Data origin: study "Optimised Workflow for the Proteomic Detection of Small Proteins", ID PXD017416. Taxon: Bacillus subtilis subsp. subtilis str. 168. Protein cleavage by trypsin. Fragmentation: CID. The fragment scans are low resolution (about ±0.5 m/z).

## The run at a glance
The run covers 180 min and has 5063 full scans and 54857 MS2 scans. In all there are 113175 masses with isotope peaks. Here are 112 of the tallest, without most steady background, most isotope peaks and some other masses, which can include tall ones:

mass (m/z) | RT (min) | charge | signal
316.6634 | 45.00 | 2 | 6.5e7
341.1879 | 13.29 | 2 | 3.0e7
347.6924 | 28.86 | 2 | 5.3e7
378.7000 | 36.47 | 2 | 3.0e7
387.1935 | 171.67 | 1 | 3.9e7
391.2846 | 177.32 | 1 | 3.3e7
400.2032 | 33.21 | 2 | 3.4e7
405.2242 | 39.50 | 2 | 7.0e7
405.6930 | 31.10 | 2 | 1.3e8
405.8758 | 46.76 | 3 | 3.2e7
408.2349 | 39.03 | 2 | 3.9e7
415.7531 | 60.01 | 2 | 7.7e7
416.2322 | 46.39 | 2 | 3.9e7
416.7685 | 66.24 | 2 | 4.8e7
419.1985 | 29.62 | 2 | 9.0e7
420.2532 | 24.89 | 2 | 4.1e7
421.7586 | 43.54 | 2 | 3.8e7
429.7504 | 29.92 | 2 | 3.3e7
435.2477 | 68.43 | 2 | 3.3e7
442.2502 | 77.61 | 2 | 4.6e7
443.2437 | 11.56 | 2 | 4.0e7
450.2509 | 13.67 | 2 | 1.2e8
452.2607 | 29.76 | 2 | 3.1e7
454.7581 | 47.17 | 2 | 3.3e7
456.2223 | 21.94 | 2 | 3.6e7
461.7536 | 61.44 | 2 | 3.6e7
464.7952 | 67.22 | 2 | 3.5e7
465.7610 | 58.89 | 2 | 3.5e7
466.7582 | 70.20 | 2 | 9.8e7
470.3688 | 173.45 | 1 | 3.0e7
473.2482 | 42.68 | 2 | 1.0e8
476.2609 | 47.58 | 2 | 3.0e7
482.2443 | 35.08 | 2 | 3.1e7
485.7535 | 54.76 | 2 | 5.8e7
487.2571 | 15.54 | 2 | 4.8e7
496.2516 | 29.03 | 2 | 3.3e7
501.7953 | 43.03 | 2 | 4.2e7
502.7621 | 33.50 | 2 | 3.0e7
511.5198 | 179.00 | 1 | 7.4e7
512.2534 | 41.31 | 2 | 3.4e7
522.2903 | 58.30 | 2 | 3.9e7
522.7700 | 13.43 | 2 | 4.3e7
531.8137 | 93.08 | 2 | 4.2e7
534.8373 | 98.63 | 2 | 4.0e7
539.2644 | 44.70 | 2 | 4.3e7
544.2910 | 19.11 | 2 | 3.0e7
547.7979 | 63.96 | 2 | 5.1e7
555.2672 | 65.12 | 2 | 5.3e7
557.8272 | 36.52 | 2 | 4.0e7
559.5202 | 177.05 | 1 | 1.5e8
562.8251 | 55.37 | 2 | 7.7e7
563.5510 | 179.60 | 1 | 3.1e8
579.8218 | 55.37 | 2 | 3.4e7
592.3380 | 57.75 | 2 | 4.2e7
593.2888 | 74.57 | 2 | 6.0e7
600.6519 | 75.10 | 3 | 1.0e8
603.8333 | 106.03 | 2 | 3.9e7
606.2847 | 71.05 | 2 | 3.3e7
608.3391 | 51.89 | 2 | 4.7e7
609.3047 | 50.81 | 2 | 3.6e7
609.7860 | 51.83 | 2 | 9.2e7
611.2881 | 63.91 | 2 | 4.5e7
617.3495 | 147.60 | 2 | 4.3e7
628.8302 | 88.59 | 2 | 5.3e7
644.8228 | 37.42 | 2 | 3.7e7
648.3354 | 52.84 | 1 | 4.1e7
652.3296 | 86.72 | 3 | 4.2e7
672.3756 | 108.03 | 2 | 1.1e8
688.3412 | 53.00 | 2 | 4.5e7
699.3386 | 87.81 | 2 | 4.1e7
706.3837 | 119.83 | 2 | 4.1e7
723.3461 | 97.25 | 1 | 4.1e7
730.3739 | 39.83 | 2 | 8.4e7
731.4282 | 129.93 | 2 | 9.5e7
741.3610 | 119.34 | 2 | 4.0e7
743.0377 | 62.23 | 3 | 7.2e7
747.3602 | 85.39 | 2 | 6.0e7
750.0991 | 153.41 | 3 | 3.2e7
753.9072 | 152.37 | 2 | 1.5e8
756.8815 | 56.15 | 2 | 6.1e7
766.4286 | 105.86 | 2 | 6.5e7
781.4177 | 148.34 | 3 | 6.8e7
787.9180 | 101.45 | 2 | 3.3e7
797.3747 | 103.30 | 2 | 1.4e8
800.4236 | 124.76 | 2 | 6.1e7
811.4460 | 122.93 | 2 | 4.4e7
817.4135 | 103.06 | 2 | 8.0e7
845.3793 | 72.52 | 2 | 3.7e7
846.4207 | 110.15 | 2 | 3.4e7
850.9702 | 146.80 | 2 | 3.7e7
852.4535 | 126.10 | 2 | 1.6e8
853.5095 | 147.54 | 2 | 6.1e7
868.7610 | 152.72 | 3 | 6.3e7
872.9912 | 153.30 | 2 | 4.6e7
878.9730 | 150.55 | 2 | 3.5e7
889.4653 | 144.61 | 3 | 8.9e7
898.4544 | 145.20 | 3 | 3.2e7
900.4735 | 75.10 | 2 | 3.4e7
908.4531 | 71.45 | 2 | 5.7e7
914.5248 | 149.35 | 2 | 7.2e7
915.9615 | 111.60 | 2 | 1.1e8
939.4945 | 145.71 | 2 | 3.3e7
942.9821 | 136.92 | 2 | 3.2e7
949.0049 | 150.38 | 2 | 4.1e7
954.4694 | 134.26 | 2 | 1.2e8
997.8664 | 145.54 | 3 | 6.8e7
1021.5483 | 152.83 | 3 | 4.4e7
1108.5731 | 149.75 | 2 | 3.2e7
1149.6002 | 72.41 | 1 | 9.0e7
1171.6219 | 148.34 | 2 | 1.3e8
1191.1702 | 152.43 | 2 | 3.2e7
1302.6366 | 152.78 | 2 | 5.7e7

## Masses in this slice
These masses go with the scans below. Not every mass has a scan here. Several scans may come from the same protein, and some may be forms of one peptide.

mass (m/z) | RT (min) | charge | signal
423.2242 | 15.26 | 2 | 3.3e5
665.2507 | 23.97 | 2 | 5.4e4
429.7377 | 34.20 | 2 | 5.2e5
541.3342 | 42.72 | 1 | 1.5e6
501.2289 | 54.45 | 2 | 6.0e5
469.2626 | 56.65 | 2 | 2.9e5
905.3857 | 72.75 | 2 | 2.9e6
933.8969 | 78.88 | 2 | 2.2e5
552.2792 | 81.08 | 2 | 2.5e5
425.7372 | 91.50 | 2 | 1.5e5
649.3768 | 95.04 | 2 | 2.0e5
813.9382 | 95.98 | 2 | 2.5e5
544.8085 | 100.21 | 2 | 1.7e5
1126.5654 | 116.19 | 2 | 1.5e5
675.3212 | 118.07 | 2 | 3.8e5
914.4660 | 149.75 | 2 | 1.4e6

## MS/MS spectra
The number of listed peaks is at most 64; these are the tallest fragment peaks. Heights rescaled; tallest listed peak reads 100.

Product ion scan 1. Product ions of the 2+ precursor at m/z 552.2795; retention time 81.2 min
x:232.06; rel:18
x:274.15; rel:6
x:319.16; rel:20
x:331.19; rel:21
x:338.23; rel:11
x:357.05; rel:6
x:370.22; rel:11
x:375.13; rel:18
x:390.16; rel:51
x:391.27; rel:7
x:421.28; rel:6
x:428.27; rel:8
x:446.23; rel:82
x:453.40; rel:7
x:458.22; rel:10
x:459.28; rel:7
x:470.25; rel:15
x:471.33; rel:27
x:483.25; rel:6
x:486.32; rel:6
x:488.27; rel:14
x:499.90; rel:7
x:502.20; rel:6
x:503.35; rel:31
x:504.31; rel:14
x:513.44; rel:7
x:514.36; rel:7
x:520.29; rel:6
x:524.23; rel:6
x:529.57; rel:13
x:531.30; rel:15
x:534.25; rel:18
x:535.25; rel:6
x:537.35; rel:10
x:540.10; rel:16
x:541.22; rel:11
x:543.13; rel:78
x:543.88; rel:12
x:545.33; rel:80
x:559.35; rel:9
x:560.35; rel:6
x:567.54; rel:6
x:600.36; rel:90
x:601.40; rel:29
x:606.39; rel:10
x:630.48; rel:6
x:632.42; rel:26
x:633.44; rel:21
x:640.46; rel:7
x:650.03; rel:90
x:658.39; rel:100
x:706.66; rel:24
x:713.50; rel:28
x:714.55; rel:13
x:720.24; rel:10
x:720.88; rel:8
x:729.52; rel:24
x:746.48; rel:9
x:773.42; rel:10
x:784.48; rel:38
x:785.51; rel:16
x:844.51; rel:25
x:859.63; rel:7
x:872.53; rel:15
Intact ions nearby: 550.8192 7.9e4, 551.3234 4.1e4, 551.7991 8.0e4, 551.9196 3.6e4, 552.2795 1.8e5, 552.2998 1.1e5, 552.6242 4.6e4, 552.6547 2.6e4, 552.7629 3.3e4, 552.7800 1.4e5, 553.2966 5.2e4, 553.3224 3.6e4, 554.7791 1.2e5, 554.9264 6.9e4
Assignments: 331.19 = y3 +VGR | 545.33 = y5 +VD | 658.39 = y6 +L | 729.52 = y7 +A | 844.51 = y8 +D | 488.27 = y9++ +M | 375.13 = b4 | 559.35 = b6 +AL | 773.42 = b8 +VD | 872.53 = b9 +V | 428.27 = y4-H2O | 357.05 = b4-H2O | 531.30 = a6 | 232.06 = y2 or a3 | 446.23 = y4 or b5 | 543.13 = p-H2O++
Assignment: AGMDALVDVGR
ID confidence: 99%
Alternative assignments: none found

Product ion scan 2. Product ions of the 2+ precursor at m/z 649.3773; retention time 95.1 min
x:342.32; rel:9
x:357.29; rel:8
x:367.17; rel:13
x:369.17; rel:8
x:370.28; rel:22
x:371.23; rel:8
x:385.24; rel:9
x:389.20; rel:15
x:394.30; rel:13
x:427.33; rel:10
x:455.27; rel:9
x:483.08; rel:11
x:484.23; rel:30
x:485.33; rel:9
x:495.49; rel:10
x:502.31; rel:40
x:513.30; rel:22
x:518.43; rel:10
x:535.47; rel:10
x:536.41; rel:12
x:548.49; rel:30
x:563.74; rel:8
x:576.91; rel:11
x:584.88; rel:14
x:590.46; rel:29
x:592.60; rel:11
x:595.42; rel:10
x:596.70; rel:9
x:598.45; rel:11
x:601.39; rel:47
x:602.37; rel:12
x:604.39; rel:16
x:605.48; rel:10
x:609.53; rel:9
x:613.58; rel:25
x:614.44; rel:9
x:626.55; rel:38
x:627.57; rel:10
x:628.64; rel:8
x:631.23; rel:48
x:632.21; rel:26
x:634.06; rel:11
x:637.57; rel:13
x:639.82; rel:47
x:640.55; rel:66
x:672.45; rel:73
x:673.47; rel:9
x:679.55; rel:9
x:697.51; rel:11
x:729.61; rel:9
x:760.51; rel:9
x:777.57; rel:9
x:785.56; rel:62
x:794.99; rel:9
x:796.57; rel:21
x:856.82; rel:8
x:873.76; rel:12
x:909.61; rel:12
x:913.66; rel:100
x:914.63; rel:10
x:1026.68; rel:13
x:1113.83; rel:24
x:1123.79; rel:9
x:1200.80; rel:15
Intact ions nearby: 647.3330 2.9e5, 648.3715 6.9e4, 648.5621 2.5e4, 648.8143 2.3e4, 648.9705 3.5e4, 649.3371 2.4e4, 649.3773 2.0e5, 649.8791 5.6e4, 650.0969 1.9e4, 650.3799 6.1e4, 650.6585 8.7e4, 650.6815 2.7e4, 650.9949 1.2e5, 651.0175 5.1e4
Assignments: 389.20 = y3 +VDR | 502.31 = y4 +L | 601.39 = y5 +V | 672.45 = y6 +A | 785.56 = y7 +L | 913.66 = y8 +Q | 1026.68 = y9 +I | 1113.83 = y10 +S | 1200.80 = y11 +S | 385.24 = b4 | 513.30 = b5 +Q | 626.55 = b6 +L | 697.51 = b7 +A | 796.57 = b8 +V | 909.61 = b9 +L | 1123.79 = b11 +VD | 367.17 = b4-H2O | 357.29 = a4 | 598.45 = a6 | 640.55 = p-H2O++ | 602.37 = y5 iso1 | 627.57 = b6 iso1 | 673.47 = y6 iso1 | 914.63 = y8 iso1
Assignment: PSSIQLAVLVDR
ID confidence: 99%
Alternative assignments: none found

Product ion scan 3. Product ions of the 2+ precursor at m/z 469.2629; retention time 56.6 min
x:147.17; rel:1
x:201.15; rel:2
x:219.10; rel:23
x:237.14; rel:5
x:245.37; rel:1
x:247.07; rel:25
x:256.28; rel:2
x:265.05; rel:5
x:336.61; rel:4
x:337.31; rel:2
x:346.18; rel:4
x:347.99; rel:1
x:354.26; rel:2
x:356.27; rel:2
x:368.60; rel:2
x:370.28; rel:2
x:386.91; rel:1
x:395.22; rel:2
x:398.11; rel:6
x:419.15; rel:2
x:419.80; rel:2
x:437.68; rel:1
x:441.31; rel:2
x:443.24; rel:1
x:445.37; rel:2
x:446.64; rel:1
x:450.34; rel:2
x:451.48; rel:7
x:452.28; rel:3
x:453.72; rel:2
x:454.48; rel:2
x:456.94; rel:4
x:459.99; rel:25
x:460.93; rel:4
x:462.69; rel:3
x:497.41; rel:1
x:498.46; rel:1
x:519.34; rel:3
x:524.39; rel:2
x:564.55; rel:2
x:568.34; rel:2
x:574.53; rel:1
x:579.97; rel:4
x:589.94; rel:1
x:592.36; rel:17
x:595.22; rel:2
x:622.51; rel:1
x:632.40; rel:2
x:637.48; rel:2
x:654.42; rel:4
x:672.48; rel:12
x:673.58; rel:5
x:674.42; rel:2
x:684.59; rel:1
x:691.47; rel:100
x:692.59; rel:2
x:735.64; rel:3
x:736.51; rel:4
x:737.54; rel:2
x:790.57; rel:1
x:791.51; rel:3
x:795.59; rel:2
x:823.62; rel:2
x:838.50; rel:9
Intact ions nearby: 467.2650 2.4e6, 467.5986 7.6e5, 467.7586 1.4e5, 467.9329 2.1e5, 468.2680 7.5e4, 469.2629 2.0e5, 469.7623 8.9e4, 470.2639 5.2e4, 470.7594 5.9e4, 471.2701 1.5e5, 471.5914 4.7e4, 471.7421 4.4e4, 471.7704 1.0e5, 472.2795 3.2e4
Assignments: 592.36 = y5 | 691.47 = y6 +V | 838.50 = y7 +F | 419.80 = y7++ | 247.07 = b2 +VF | 346.18 = b3 +V | 791.51 = b7 | 219.10 = a2 | 692.59 = y6 iso1
Assignment: VFVNMTVK
ID confidence: 99%
Alternative assignments: none found

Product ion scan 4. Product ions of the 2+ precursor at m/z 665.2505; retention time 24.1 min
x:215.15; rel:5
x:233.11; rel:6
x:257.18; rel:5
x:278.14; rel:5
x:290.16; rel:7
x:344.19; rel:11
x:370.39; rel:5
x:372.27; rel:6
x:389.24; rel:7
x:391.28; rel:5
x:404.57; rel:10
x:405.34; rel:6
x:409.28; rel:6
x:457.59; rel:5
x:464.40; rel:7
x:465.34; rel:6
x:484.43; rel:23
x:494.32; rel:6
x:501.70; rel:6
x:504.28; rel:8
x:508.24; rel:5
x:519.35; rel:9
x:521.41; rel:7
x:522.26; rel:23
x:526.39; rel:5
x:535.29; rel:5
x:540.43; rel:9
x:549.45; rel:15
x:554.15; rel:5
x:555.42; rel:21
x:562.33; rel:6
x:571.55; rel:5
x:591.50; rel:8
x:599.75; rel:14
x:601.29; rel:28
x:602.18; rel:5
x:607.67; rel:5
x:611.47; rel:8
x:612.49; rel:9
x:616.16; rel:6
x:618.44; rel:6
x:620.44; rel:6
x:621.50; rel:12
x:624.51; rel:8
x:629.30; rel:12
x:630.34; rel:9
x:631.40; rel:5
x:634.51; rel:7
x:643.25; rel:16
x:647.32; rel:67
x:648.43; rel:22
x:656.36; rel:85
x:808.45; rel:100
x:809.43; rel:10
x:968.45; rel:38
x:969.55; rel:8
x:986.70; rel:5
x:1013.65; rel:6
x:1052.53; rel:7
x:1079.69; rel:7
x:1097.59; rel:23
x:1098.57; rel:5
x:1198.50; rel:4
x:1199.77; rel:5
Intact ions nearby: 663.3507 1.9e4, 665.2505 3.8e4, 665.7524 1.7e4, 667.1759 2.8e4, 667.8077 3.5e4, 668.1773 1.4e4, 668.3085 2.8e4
Assignments: 278.14 = y2 +MK | 464.40 = y4 +GE | 624.51 = y5 +C[+57.0215] | 808.45 = y7 +PS | 968.45 = y8 +C[+57.0215] | 1097.59 = y9 +E | 549.45 = y9++ | 1198.50 = y10 +T | 599.75 = y10++ | 233.11 = b2 +MT | 522.26 = b4 +EC[+57.0215] | 1052.53 = b9 | 389.24 = y3-H2O | 540.43 = y9-H2O++ | 215.15 = b2-H2O | 344.19 = b3-H2O | 504.28 = b4-H2O | 601.29 = b5-H2O | 494.32 = a4 | 656.36 = p-H2O++ | 602.18 = b5-H2O iso1 | 809.43 = y7 iso1 | 969.55 = y8 iso1 | 1098.57 = y9 iso1
Assignment: MTEC[+57.0215]PSC[+57.0215]GEMK
ID confidence: 99%
Alternative assignments: none found

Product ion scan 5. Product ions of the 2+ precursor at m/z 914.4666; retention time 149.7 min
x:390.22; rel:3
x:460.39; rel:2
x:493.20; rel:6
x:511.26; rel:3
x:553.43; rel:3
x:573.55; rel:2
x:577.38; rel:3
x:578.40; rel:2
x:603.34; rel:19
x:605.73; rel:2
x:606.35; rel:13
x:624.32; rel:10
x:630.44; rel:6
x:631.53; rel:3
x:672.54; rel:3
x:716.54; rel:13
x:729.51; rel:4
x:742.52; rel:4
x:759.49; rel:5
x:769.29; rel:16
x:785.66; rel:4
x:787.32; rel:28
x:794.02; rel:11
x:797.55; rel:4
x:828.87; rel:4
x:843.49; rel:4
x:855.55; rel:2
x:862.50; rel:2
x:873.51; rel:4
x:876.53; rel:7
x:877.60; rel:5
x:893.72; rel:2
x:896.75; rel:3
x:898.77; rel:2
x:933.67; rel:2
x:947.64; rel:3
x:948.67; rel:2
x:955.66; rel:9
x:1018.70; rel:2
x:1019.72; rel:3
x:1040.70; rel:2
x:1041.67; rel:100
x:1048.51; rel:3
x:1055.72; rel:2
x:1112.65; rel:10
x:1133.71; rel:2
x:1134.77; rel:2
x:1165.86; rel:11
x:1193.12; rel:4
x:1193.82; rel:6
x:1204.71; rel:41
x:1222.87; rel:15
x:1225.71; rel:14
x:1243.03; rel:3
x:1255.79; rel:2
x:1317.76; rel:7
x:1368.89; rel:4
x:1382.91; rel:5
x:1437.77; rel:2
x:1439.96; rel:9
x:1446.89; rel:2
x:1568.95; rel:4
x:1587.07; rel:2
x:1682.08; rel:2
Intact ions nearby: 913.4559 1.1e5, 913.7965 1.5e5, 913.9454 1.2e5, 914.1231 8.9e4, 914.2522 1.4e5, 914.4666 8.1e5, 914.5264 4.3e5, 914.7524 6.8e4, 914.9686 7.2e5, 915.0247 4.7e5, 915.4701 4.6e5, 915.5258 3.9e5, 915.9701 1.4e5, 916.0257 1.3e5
Assignments: 603.34 = y5 | 716.54 = y6 +L | 1041.67 = y9 +PDI | 1204.71 = y10 +Y | 1317.76 = y11 +L | 1446.89 = y12 +E | 797.55 = y13++ +F | 511.26 = b4 | 624.32 = b5 +L | 787.32 = b6 +Y | 1112.65 = b9 +PDI | 1225.71 = b10 +L | 1437.77 = b12 +PD | 1568.95 = b13 +M | 493.20 = b4-H2O | 606.35 = b5-H2O | 769.29 = b6-H2O | 759.49 = a6
Assignment: SFFELYPDILPDMIK
ID confidence: 99%
Alternative assignments: none found

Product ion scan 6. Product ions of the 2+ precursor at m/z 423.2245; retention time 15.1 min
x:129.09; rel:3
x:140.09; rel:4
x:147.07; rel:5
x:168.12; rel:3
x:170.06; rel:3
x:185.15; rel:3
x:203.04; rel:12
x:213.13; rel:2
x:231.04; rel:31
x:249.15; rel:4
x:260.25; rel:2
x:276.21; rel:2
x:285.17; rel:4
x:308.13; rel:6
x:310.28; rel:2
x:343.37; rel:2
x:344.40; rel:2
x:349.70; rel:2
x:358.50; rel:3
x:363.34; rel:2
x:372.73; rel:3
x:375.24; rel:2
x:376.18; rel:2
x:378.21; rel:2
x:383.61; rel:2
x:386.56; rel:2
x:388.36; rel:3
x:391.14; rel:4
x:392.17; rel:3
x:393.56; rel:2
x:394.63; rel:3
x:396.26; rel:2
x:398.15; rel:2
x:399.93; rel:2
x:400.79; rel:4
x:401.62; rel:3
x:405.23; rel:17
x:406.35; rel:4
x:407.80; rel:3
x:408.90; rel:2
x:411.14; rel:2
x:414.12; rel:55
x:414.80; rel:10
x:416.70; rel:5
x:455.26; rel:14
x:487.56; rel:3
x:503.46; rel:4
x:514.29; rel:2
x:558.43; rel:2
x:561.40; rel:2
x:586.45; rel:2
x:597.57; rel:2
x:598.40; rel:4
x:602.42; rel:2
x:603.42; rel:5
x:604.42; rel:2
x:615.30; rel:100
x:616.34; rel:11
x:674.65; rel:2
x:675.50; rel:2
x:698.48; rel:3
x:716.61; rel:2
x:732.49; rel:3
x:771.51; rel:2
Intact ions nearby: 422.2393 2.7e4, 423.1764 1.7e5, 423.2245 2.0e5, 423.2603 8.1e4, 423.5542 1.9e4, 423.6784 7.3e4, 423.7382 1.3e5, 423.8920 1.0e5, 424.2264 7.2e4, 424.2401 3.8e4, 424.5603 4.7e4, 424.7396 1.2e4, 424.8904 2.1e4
Assignments: -
Assignment: not identified

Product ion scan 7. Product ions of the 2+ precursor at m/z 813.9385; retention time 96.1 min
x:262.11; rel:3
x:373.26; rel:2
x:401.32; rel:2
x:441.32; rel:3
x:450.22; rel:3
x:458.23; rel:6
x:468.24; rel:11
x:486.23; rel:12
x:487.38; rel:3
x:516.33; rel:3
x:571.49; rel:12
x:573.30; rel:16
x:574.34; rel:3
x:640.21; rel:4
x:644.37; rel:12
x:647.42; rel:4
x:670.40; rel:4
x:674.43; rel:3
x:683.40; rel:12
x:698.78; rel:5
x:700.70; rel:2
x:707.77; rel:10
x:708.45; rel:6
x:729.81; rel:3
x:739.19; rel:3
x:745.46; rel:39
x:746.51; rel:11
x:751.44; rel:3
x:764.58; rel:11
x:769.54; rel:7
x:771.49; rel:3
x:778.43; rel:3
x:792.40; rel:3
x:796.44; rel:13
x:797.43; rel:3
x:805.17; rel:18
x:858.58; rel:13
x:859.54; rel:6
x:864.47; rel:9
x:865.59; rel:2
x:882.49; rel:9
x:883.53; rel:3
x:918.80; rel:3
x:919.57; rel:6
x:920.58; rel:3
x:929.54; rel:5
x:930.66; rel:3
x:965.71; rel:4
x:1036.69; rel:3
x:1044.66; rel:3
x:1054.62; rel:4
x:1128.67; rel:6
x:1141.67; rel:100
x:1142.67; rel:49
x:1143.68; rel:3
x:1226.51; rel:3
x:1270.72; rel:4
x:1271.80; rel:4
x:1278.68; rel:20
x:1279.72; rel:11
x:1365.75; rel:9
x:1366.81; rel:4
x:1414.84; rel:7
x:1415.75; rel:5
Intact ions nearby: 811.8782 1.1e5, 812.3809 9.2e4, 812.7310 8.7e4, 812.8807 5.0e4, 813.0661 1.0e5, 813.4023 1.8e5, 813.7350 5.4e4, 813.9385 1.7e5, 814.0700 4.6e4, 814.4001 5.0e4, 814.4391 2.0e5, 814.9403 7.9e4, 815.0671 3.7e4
Assignments: 401.32 = y3 +IIR | 516.33 = y4 +D | 573.30 = y5 +G | 644.37 = y6 +A | 745.46 = y7 +T | 858.58 = y8 +I | 929.54 = y9 +A | 1044.66 = y10 +D | 1141.67 = y11 +P | 571.49 = y11++ | 1270.72 = y12 +E | 1414.84 = y14 +GS | 707.77 = y14++ | 764.58 = y15++ +L | 486.23 = b5 | 769.54 = b8 +PDA | 882.49 = b9 +I | 1054.62 = b11 +TA | 1226.51 = b13 +GD | 468.24 = b5-H2O | 751.44 = b8-H2O | 864.47 = b9-H2O | 1036.69 = b11-H2O | 458.23 = a5 | 670.40 = a7 | 805.17 = p-H2O++ | 487.38 = b5 iso1 | 574.34 = y5 iso1 | 746.51 = y7 iso1 | 859.54 = y8 iso1 | 865.59 = b9-H2O iso1 | 883.53 = b9 iso1 | 930.66 = y9 iso1 | 1142.67 = y11 iso1 | 1415.75 = y14 iso1
Assignment: VLGSEPDAITAGDIIR
ID confidence: 99%
Alternative assignments: none found

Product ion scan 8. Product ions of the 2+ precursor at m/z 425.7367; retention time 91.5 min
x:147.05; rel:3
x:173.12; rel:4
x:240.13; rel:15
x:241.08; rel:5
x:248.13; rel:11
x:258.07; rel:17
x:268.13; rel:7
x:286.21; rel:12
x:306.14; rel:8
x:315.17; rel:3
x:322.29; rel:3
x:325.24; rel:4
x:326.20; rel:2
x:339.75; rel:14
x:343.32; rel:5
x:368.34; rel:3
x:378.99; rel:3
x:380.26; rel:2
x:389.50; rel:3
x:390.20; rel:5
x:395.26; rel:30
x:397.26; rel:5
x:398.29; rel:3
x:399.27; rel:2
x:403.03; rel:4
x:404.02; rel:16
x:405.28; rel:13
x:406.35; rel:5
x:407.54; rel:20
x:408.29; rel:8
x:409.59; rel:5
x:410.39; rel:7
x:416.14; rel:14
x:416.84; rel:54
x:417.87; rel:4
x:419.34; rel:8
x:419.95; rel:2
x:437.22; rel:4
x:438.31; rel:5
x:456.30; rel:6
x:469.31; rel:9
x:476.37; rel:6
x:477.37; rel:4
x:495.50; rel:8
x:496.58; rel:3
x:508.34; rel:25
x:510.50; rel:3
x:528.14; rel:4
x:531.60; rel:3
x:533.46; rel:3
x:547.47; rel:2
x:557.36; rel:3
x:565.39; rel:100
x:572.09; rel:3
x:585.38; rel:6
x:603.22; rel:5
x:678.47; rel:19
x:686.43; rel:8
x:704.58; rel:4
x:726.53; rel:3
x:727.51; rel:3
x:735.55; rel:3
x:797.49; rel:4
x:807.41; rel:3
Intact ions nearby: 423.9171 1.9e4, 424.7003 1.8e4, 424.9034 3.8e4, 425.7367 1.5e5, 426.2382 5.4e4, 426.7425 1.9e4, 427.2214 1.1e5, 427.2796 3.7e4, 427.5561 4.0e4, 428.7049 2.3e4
Assignments: 248.13 = y2 +TK | 395.26 = y3 +F | 508.34 = y4 +L | 565.39 = y5 +G | 678.47 = y6 +L | 339.75 = y6++ | 735.55 = y7 +G | 173.12 = b2 +N[+0.9840]G | 286.21 = b3 +L | 343.32 = b4 +G | 456.30 = b5 +L | 547.47 = y5-H2O | 268.13 = b3-H2O | 325.24 = b4-H2O | 438.31 = b5-H2O | 585.38 = b6-H2O | 686.43 = b7-H2O | 258.07 = a3 | 315.17 = a4 | 416.84 = p-H2O++
Assignment: N[+0.9840]GLGLFTK
ID confidence: 99%
Alternative assignments: none found

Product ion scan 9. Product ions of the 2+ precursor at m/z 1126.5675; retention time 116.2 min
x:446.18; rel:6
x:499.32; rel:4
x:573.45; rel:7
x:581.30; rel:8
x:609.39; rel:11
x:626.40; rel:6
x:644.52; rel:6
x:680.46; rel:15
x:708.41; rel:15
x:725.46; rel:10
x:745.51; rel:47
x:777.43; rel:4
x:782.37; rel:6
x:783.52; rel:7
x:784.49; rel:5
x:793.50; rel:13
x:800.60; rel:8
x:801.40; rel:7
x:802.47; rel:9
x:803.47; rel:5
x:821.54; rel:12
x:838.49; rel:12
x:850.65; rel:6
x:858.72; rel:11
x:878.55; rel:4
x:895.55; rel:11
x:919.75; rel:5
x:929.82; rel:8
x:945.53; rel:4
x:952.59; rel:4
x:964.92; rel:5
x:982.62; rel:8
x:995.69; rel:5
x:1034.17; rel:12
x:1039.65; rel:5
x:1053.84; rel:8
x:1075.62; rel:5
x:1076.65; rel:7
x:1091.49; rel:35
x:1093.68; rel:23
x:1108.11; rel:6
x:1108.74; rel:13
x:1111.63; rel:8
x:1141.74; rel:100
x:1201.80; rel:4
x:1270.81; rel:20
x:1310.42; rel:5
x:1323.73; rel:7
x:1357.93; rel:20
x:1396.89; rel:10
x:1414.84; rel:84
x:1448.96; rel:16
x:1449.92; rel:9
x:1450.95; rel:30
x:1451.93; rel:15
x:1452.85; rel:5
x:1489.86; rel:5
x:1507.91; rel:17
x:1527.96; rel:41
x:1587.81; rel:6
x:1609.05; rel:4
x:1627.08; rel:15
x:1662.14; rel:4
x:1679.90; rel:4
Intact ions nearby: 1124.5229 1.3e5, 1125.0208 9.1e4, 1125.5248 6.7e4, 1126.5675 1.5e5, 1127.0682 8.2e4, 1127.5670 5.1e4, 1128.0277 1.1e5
Assignments: 573.45 = y5 | 644.52 = y6 +A | 745.51 = y7 +T | 858.72 = y8 +I | 929.82 = y9 +A | 1141.74 = y11 +PD | 1270.81 = y12 +E | 1357.93 = y13 +S | 1414.84 = y14 +G | 1527.96 = y15 +L | 1627.08 = y16 +V | 952.59 = y19++ +GGY | 1034.17 = y20++ +Y | 626.40 = b6 | 725.46 = b7 +V | 838.49 = b8 +L | 895.55 = b9 +G | 982.62 = b10 +S | 1111.63 = b11 +E | 1323.73 = b13 +PD | 1507.91 = b15 +AI | 1679.90 = b17 +TA | 499.32 = y4-NH3 | 1396.89 = y14-H2O | 609.39 = b6-NH3 | 821.54 = b8-NH3 | 878.55 = b9-NH3 | 1093.68 = b11-H2O | 1489.86 = b15-H2O
Assignment: [+57.0215]-GAYGGYVLGSEPDAITAGDIIR
ID confidence: 45%
Alternative assignments: none found

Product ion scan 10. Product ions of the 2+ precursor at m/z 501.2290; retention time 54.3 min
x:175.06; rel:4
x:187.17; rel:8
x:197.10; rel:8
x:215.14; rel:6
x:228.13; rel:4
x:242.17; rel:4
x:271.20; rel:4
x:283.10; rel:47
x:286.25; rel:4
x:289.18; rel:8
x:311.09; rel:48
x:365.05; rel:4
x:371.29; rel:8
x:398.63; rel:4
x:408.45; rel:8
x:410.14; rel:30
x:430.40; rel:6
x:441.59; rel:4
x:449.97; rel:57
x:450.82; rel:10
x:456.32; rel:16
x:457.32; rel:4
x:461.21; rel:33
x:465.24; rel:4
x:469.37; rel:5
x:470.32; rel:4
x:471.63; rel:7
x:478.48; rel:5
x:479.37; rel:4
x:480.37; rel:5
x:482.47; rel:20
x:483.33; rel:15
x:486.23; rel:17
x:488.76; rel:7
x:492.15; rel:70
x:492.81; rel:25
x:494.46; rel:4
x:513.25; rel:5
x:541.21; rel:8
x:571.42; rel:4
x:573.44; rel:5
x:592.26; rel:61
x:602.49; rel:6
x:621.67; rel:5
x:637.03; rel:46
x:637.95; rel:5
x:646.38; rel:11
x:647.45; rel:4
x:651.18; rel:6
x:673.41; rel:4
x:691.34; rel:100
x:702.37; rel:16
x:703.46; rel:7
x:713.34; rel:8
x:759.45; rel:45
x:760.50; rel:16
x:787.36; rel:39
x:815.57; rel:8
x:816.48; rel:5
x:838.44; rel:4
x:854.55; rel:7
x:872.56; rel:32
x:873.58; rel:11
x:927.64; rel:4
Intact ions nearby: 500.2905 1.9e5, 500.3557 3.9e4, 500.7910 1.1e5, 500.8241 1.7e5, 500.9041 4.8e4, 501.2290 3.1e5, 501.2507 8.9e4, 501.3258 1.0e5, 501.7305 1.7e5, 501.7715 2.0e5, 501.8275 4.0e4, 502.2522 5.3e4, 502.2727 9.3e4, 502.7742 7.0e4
Assignments: 175.06 = y1 +R | 289.18 = y2 +N | 461.21 = y4 +GD | 592.26 = y5 +M | 691.34 = y6 +V | 838.44 = y7 +F | 311.09 = b2 +YF | 410.14 = b3 +V | 541.21 = b4 +M | 713.34 = b6 +GD | 271.20 = y2-H2O | 673.41 = y6-H2O | 283.10 = a2 | 513.25 = a4 | 492.15 = p-H2O++
Assignment: YFVMGDNR
ID confidence: 99%
Alternative assignments: none found

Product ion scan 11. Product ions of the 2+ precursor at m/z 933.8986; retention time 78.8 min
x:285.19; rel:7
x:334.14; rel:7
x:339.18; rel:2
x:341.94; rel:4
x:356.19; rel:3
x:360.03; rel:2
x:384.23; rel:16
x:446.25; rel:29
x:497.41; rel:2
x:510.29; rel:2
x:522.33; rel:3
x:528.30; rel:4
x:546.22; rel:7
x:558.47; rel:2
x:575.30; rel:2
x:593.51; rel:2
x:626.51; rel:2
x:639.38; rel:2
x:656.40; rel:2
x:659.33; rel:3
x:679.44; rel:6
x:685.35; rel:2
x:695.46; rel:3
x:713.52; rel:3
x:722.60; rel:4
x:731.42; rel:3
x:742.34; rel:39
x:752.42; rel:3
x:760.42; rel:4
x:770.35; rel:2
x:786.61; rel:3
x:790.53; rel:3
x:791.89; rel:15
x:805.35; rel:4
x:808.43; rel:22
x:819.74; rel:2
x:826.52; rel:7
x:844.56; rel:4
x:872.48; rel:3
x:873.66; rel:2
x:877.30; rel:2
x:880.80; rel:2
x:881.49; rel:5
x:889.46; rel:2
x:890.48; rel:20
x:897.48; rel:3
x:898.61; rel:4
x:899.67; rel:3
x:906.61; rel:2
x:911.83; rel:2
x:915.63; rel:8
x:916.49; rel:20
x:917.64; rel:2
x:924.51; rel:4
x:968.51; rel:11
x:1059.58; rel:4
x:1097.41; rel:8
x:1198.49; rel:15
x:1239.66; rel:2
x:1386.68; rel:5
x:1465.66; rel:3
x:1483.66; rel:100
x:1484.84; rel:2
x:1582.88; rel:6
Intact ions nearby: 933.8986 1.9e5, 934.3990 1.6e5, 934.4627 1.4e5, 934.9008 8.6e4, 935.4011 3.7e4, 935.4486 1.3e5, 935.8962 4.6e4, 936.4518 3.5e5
Assignments: 808.43 = y7 | 968.51 = y8 +C[+57.0215] | 1097.41 = y9 +E | 1198.49 = y10 +T | 1483.66 = y13 +PGM | 742.34 = y13++ | 1582.88 = y14 +V | 791.89 = y14++ | 285.19 = b2 +[+57.0215]-LN | 384.23 = b3 +V | 770.35 = b7 | 1059.58 = b9 +EC[+57.0215] | 446.25 = y4-H2O | 790.53 = y7-H2O | 1465.66 = y13-H2O | 752.42 = b7-H2O | 881.49 = b8-H2O | 356.19 = a3 | 510.29 = a5 | 1484.84 = y13 iso1
Assignment: [+57.0215]-LNVPGMTEC[+57.0215]PSC[+57.0215]GEMK
ID confidence: 30%
Alternative assignments: none found

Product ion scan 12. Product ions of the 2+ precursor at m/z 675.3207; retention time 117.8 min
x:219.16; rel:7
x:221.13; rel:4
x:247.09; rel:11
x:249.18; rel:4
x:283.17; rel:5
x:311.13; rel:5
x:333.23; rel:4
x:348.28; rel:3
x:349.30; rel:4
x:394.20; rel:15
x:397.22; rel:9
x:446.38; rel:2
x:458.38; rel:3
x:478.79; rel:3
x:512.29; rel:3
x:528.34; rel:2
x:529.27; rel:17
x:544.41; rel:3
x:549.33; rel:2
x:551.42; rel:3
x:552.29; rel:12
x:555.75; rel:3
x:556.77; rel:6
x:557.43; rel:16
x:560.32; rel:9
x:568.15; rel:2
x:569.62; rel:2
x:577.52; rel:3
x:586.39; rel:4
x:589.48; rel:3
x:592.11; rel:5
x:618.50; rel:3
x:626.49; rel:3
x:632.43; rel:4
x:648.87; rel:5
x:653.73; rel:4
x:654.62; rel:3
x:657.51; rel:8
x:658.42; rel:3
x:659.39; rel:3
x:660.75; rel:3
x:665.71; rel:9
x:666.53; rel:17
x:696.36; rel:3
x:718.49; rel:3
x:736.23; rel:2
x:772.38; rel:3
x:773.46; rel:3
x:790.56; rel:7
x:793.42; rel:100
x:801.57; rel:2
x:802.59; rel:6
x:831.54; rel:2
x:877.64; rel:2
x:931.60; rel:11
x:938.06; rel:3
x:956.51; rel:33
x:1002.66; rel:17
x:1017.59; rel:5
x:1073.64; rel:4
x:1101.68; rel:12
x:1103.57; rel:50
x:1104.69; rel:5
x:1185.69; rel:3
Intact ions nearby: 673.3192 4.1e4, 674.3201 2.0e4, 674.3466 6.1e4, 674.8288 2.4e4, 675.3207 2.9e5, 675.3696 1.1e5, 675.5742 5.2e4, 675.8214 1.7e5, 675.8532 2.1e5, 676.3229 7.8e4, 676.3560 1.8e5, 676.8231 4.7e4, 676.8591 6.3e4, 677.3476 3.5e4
Assignments: 549.33 = y4 | 696.36 = y5 +F | 793.42 = y6 +P | 397.22 = y6++ | 956.51 = y7 +Y | 478.79 = y7++ | 1103.57 = y8 +F | 552.29 = y8++ | 247.09 = b2 +FV | 394.20 = b3 +F | 557.43 = b4 +Y | 801.57 = b6 +PF | 1185.69 = y9-NH3 | 219.16 = a2 | 529.27 = a4 | 666.53 = p-H2O++ | 1104.69 = y8 iso1
Assignment: FVFYPFNEMR
ID confidence: 99%
Alternative assignments: none found

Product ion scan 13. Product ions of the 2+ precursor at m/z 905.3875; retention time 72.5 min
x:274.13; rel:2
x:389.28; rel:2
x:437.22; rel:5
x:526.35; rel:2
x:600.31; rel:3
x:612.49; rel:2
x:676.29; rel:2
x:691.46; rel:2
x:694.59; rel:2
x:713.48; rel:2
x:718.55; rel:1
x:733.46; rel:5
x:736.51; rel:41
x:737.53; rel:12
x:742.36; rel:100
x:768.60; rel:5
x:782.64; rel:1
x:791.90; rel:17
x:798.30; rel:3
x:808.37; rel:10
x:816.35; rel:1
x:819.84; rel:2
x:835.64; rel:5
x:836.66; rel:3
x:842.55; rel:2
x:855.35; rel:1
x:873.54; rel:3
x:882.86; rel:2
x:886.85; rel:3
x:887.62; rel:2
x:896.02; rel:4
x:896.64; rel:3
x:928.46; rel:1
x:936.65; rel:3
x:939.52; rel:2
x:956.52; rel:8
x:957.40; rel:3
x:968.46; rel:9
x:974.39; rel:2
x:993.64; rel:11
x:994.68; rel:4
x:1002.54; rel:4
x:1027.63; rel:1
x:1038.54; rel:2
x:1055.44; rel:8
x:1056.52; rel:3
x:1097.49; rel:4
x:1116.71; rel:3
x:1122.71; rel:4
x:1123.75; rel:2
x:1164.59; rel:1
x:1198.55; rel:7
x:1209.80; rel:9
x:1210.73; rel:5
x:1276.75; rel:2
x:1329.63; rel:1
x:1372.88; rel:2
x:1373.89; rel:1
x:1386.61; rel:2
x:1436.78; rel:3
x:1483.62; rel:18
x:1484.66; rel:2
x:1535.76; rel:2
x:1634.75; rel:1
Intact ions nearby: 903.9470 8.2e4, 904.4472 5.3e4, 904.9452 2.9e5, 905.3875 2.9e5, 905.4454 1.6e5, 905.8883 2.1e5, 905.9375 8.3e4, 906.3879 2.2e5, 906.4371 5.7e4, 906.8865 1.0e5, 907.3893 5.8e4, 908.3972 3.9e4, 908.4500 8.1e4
Against scan 4, the neutral mass is about 480.27 Da heavier. The peaks in common include scan 4's y7, y8, y9 and y10. Shifted by that mass: scan 4's b2 to 713.48 (b7 here), b4 to 1002.54 (b9 here).
Assignments: 808.37 = y7 | 968.46 = y8 +C[+57.0215] | 1097.49 = y9 +E | 1198.55 = y10 +T | 1483.62 = y13 +PGM | 742.36 = y13++ | 791.90 = y14++ +V | 713.48 = b7 | 1002.54 = b9 +EC[+57.0215] | 389.28 = y3-H2O | 733.46 = y13-H2O++ | 896.64 = p-H2O++ | 1484.66 = y13 iso1
Assignment: LNVPGMTEC[+57.0215]PSC[+57.0215]GEMK
ID confidence: 99%
Alternative assignments: none found

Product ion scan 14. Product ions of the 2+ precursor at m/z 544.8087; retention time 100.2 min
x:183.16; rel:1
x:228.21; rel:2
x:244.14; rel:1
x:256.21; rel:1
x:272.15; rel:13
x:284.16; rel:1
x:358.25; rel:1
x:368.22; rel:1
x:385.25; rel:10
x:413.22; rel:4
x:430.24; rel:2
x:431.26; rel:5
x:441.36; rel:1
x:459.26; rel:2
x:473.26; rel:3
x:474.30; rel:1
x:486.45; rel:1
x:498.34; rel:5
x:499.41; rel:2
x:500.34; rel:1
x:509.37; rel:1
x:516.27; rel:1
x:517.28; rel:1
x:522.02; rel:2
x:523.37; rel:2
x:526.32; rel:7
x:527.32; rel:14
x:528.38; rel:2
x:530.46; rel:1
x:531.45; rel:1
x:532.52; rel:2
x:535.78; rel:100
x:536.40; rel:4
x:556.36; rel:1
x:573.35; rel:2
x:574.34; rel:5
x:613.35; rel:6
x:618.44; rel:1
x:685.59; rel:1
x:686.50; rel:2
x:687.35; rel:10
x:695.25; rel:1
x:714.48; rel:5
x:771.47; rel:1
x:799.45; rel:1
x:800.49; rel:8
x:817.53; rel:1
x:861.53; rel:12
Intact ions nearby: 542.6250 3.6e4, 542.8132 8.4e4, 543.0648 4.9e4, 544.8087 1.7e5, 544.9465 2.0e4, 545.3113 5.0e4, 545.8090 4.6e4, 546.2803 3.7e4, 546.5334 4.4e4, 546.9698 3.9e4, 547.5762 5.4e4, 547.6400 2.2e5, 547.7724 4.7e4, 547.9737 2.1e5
Assignments: 272.15 = y2 +PR | 385.25 = y3 +L | 498.34 = y4 +L | 613.35 = y5 +D | 714.48 = y6 +T | 861.53 = y7 +F | 431.26 = y7++ | 574.34 = b5-NH3 | 687.35 = b6-NH3 | 800.49 = b7-NH3 | 535.78 = p-H2O++ | 499.41 = y4 iso1
Assignment: QVFTDLLPR
ID confidence: 99%
Alternative assignments: none found

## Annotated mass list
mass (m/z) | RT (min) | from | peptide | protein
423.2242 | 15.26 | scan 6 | unknown | -
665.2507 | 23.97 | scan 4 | MTEC[+57.0215]PSC[+57.0215]GEMK | rpmF
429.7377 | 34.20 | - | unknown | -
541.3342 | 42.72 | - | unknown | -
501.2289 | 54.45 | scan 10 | YFVMGDNR | sipS (or a close relative)
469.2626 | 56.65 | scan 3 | VFVNMTVK | sipS
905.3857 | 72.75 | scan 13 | LNVPGMTEC[+57.0215]PSC[+57.0215]GEMK | rpmF
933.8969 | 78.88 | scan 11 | [+57.0215]-LNVPGMTEC[+57.0215]PSC[+57.0215]GEMK (only a guess) | rpmF, if the peptide is right
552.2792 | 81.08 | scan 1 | AGMDALVDVGR | pyrR
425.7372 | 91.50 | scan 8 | N[+0.9840]GLGLFTK | sipS
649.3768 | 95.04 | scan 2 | PSSIQLAVLVDR | pyrR
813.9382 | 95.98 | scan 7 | VLGSEPDAITAGDIIR | cymR
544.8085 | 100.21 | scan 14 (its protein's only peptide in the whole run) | QVFTDLLPR | yycN (rests on one peptide)
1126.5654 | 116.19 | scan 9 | [+57.0215]-GAYGGYVLGSEPDAITAGDIIR (only a guess) | cymR, if the peptide is right
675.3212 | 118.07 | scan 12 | FVFYPFNEMR | sipS
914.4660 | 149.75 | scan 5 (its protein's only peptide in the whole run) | SFFELYPDILPDMIK | yxiJ (rests on one peptide)

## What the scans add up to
- Scans 1 and 2: 2 peptides of Bifunctional protein PyrR (pyrR, P39765). These scans cover residues 116-138 of its 181 residues.
- Scans 3, 8, 10 and 12: 4 peptides of Signal peptidase I S (sipS, P28628). These scans cover residues 54-61, 141-148, 156-163 and 172-181 of its 184 residues. 1 of the peptides could also come from a close relative.
- Scans 4 and 13: 2 peptides of Large ribosomal subunit protein bL32 (rpmF, O34687). These scans cover residues 22-37 of its 59 residues. Scan 11 may belong here too.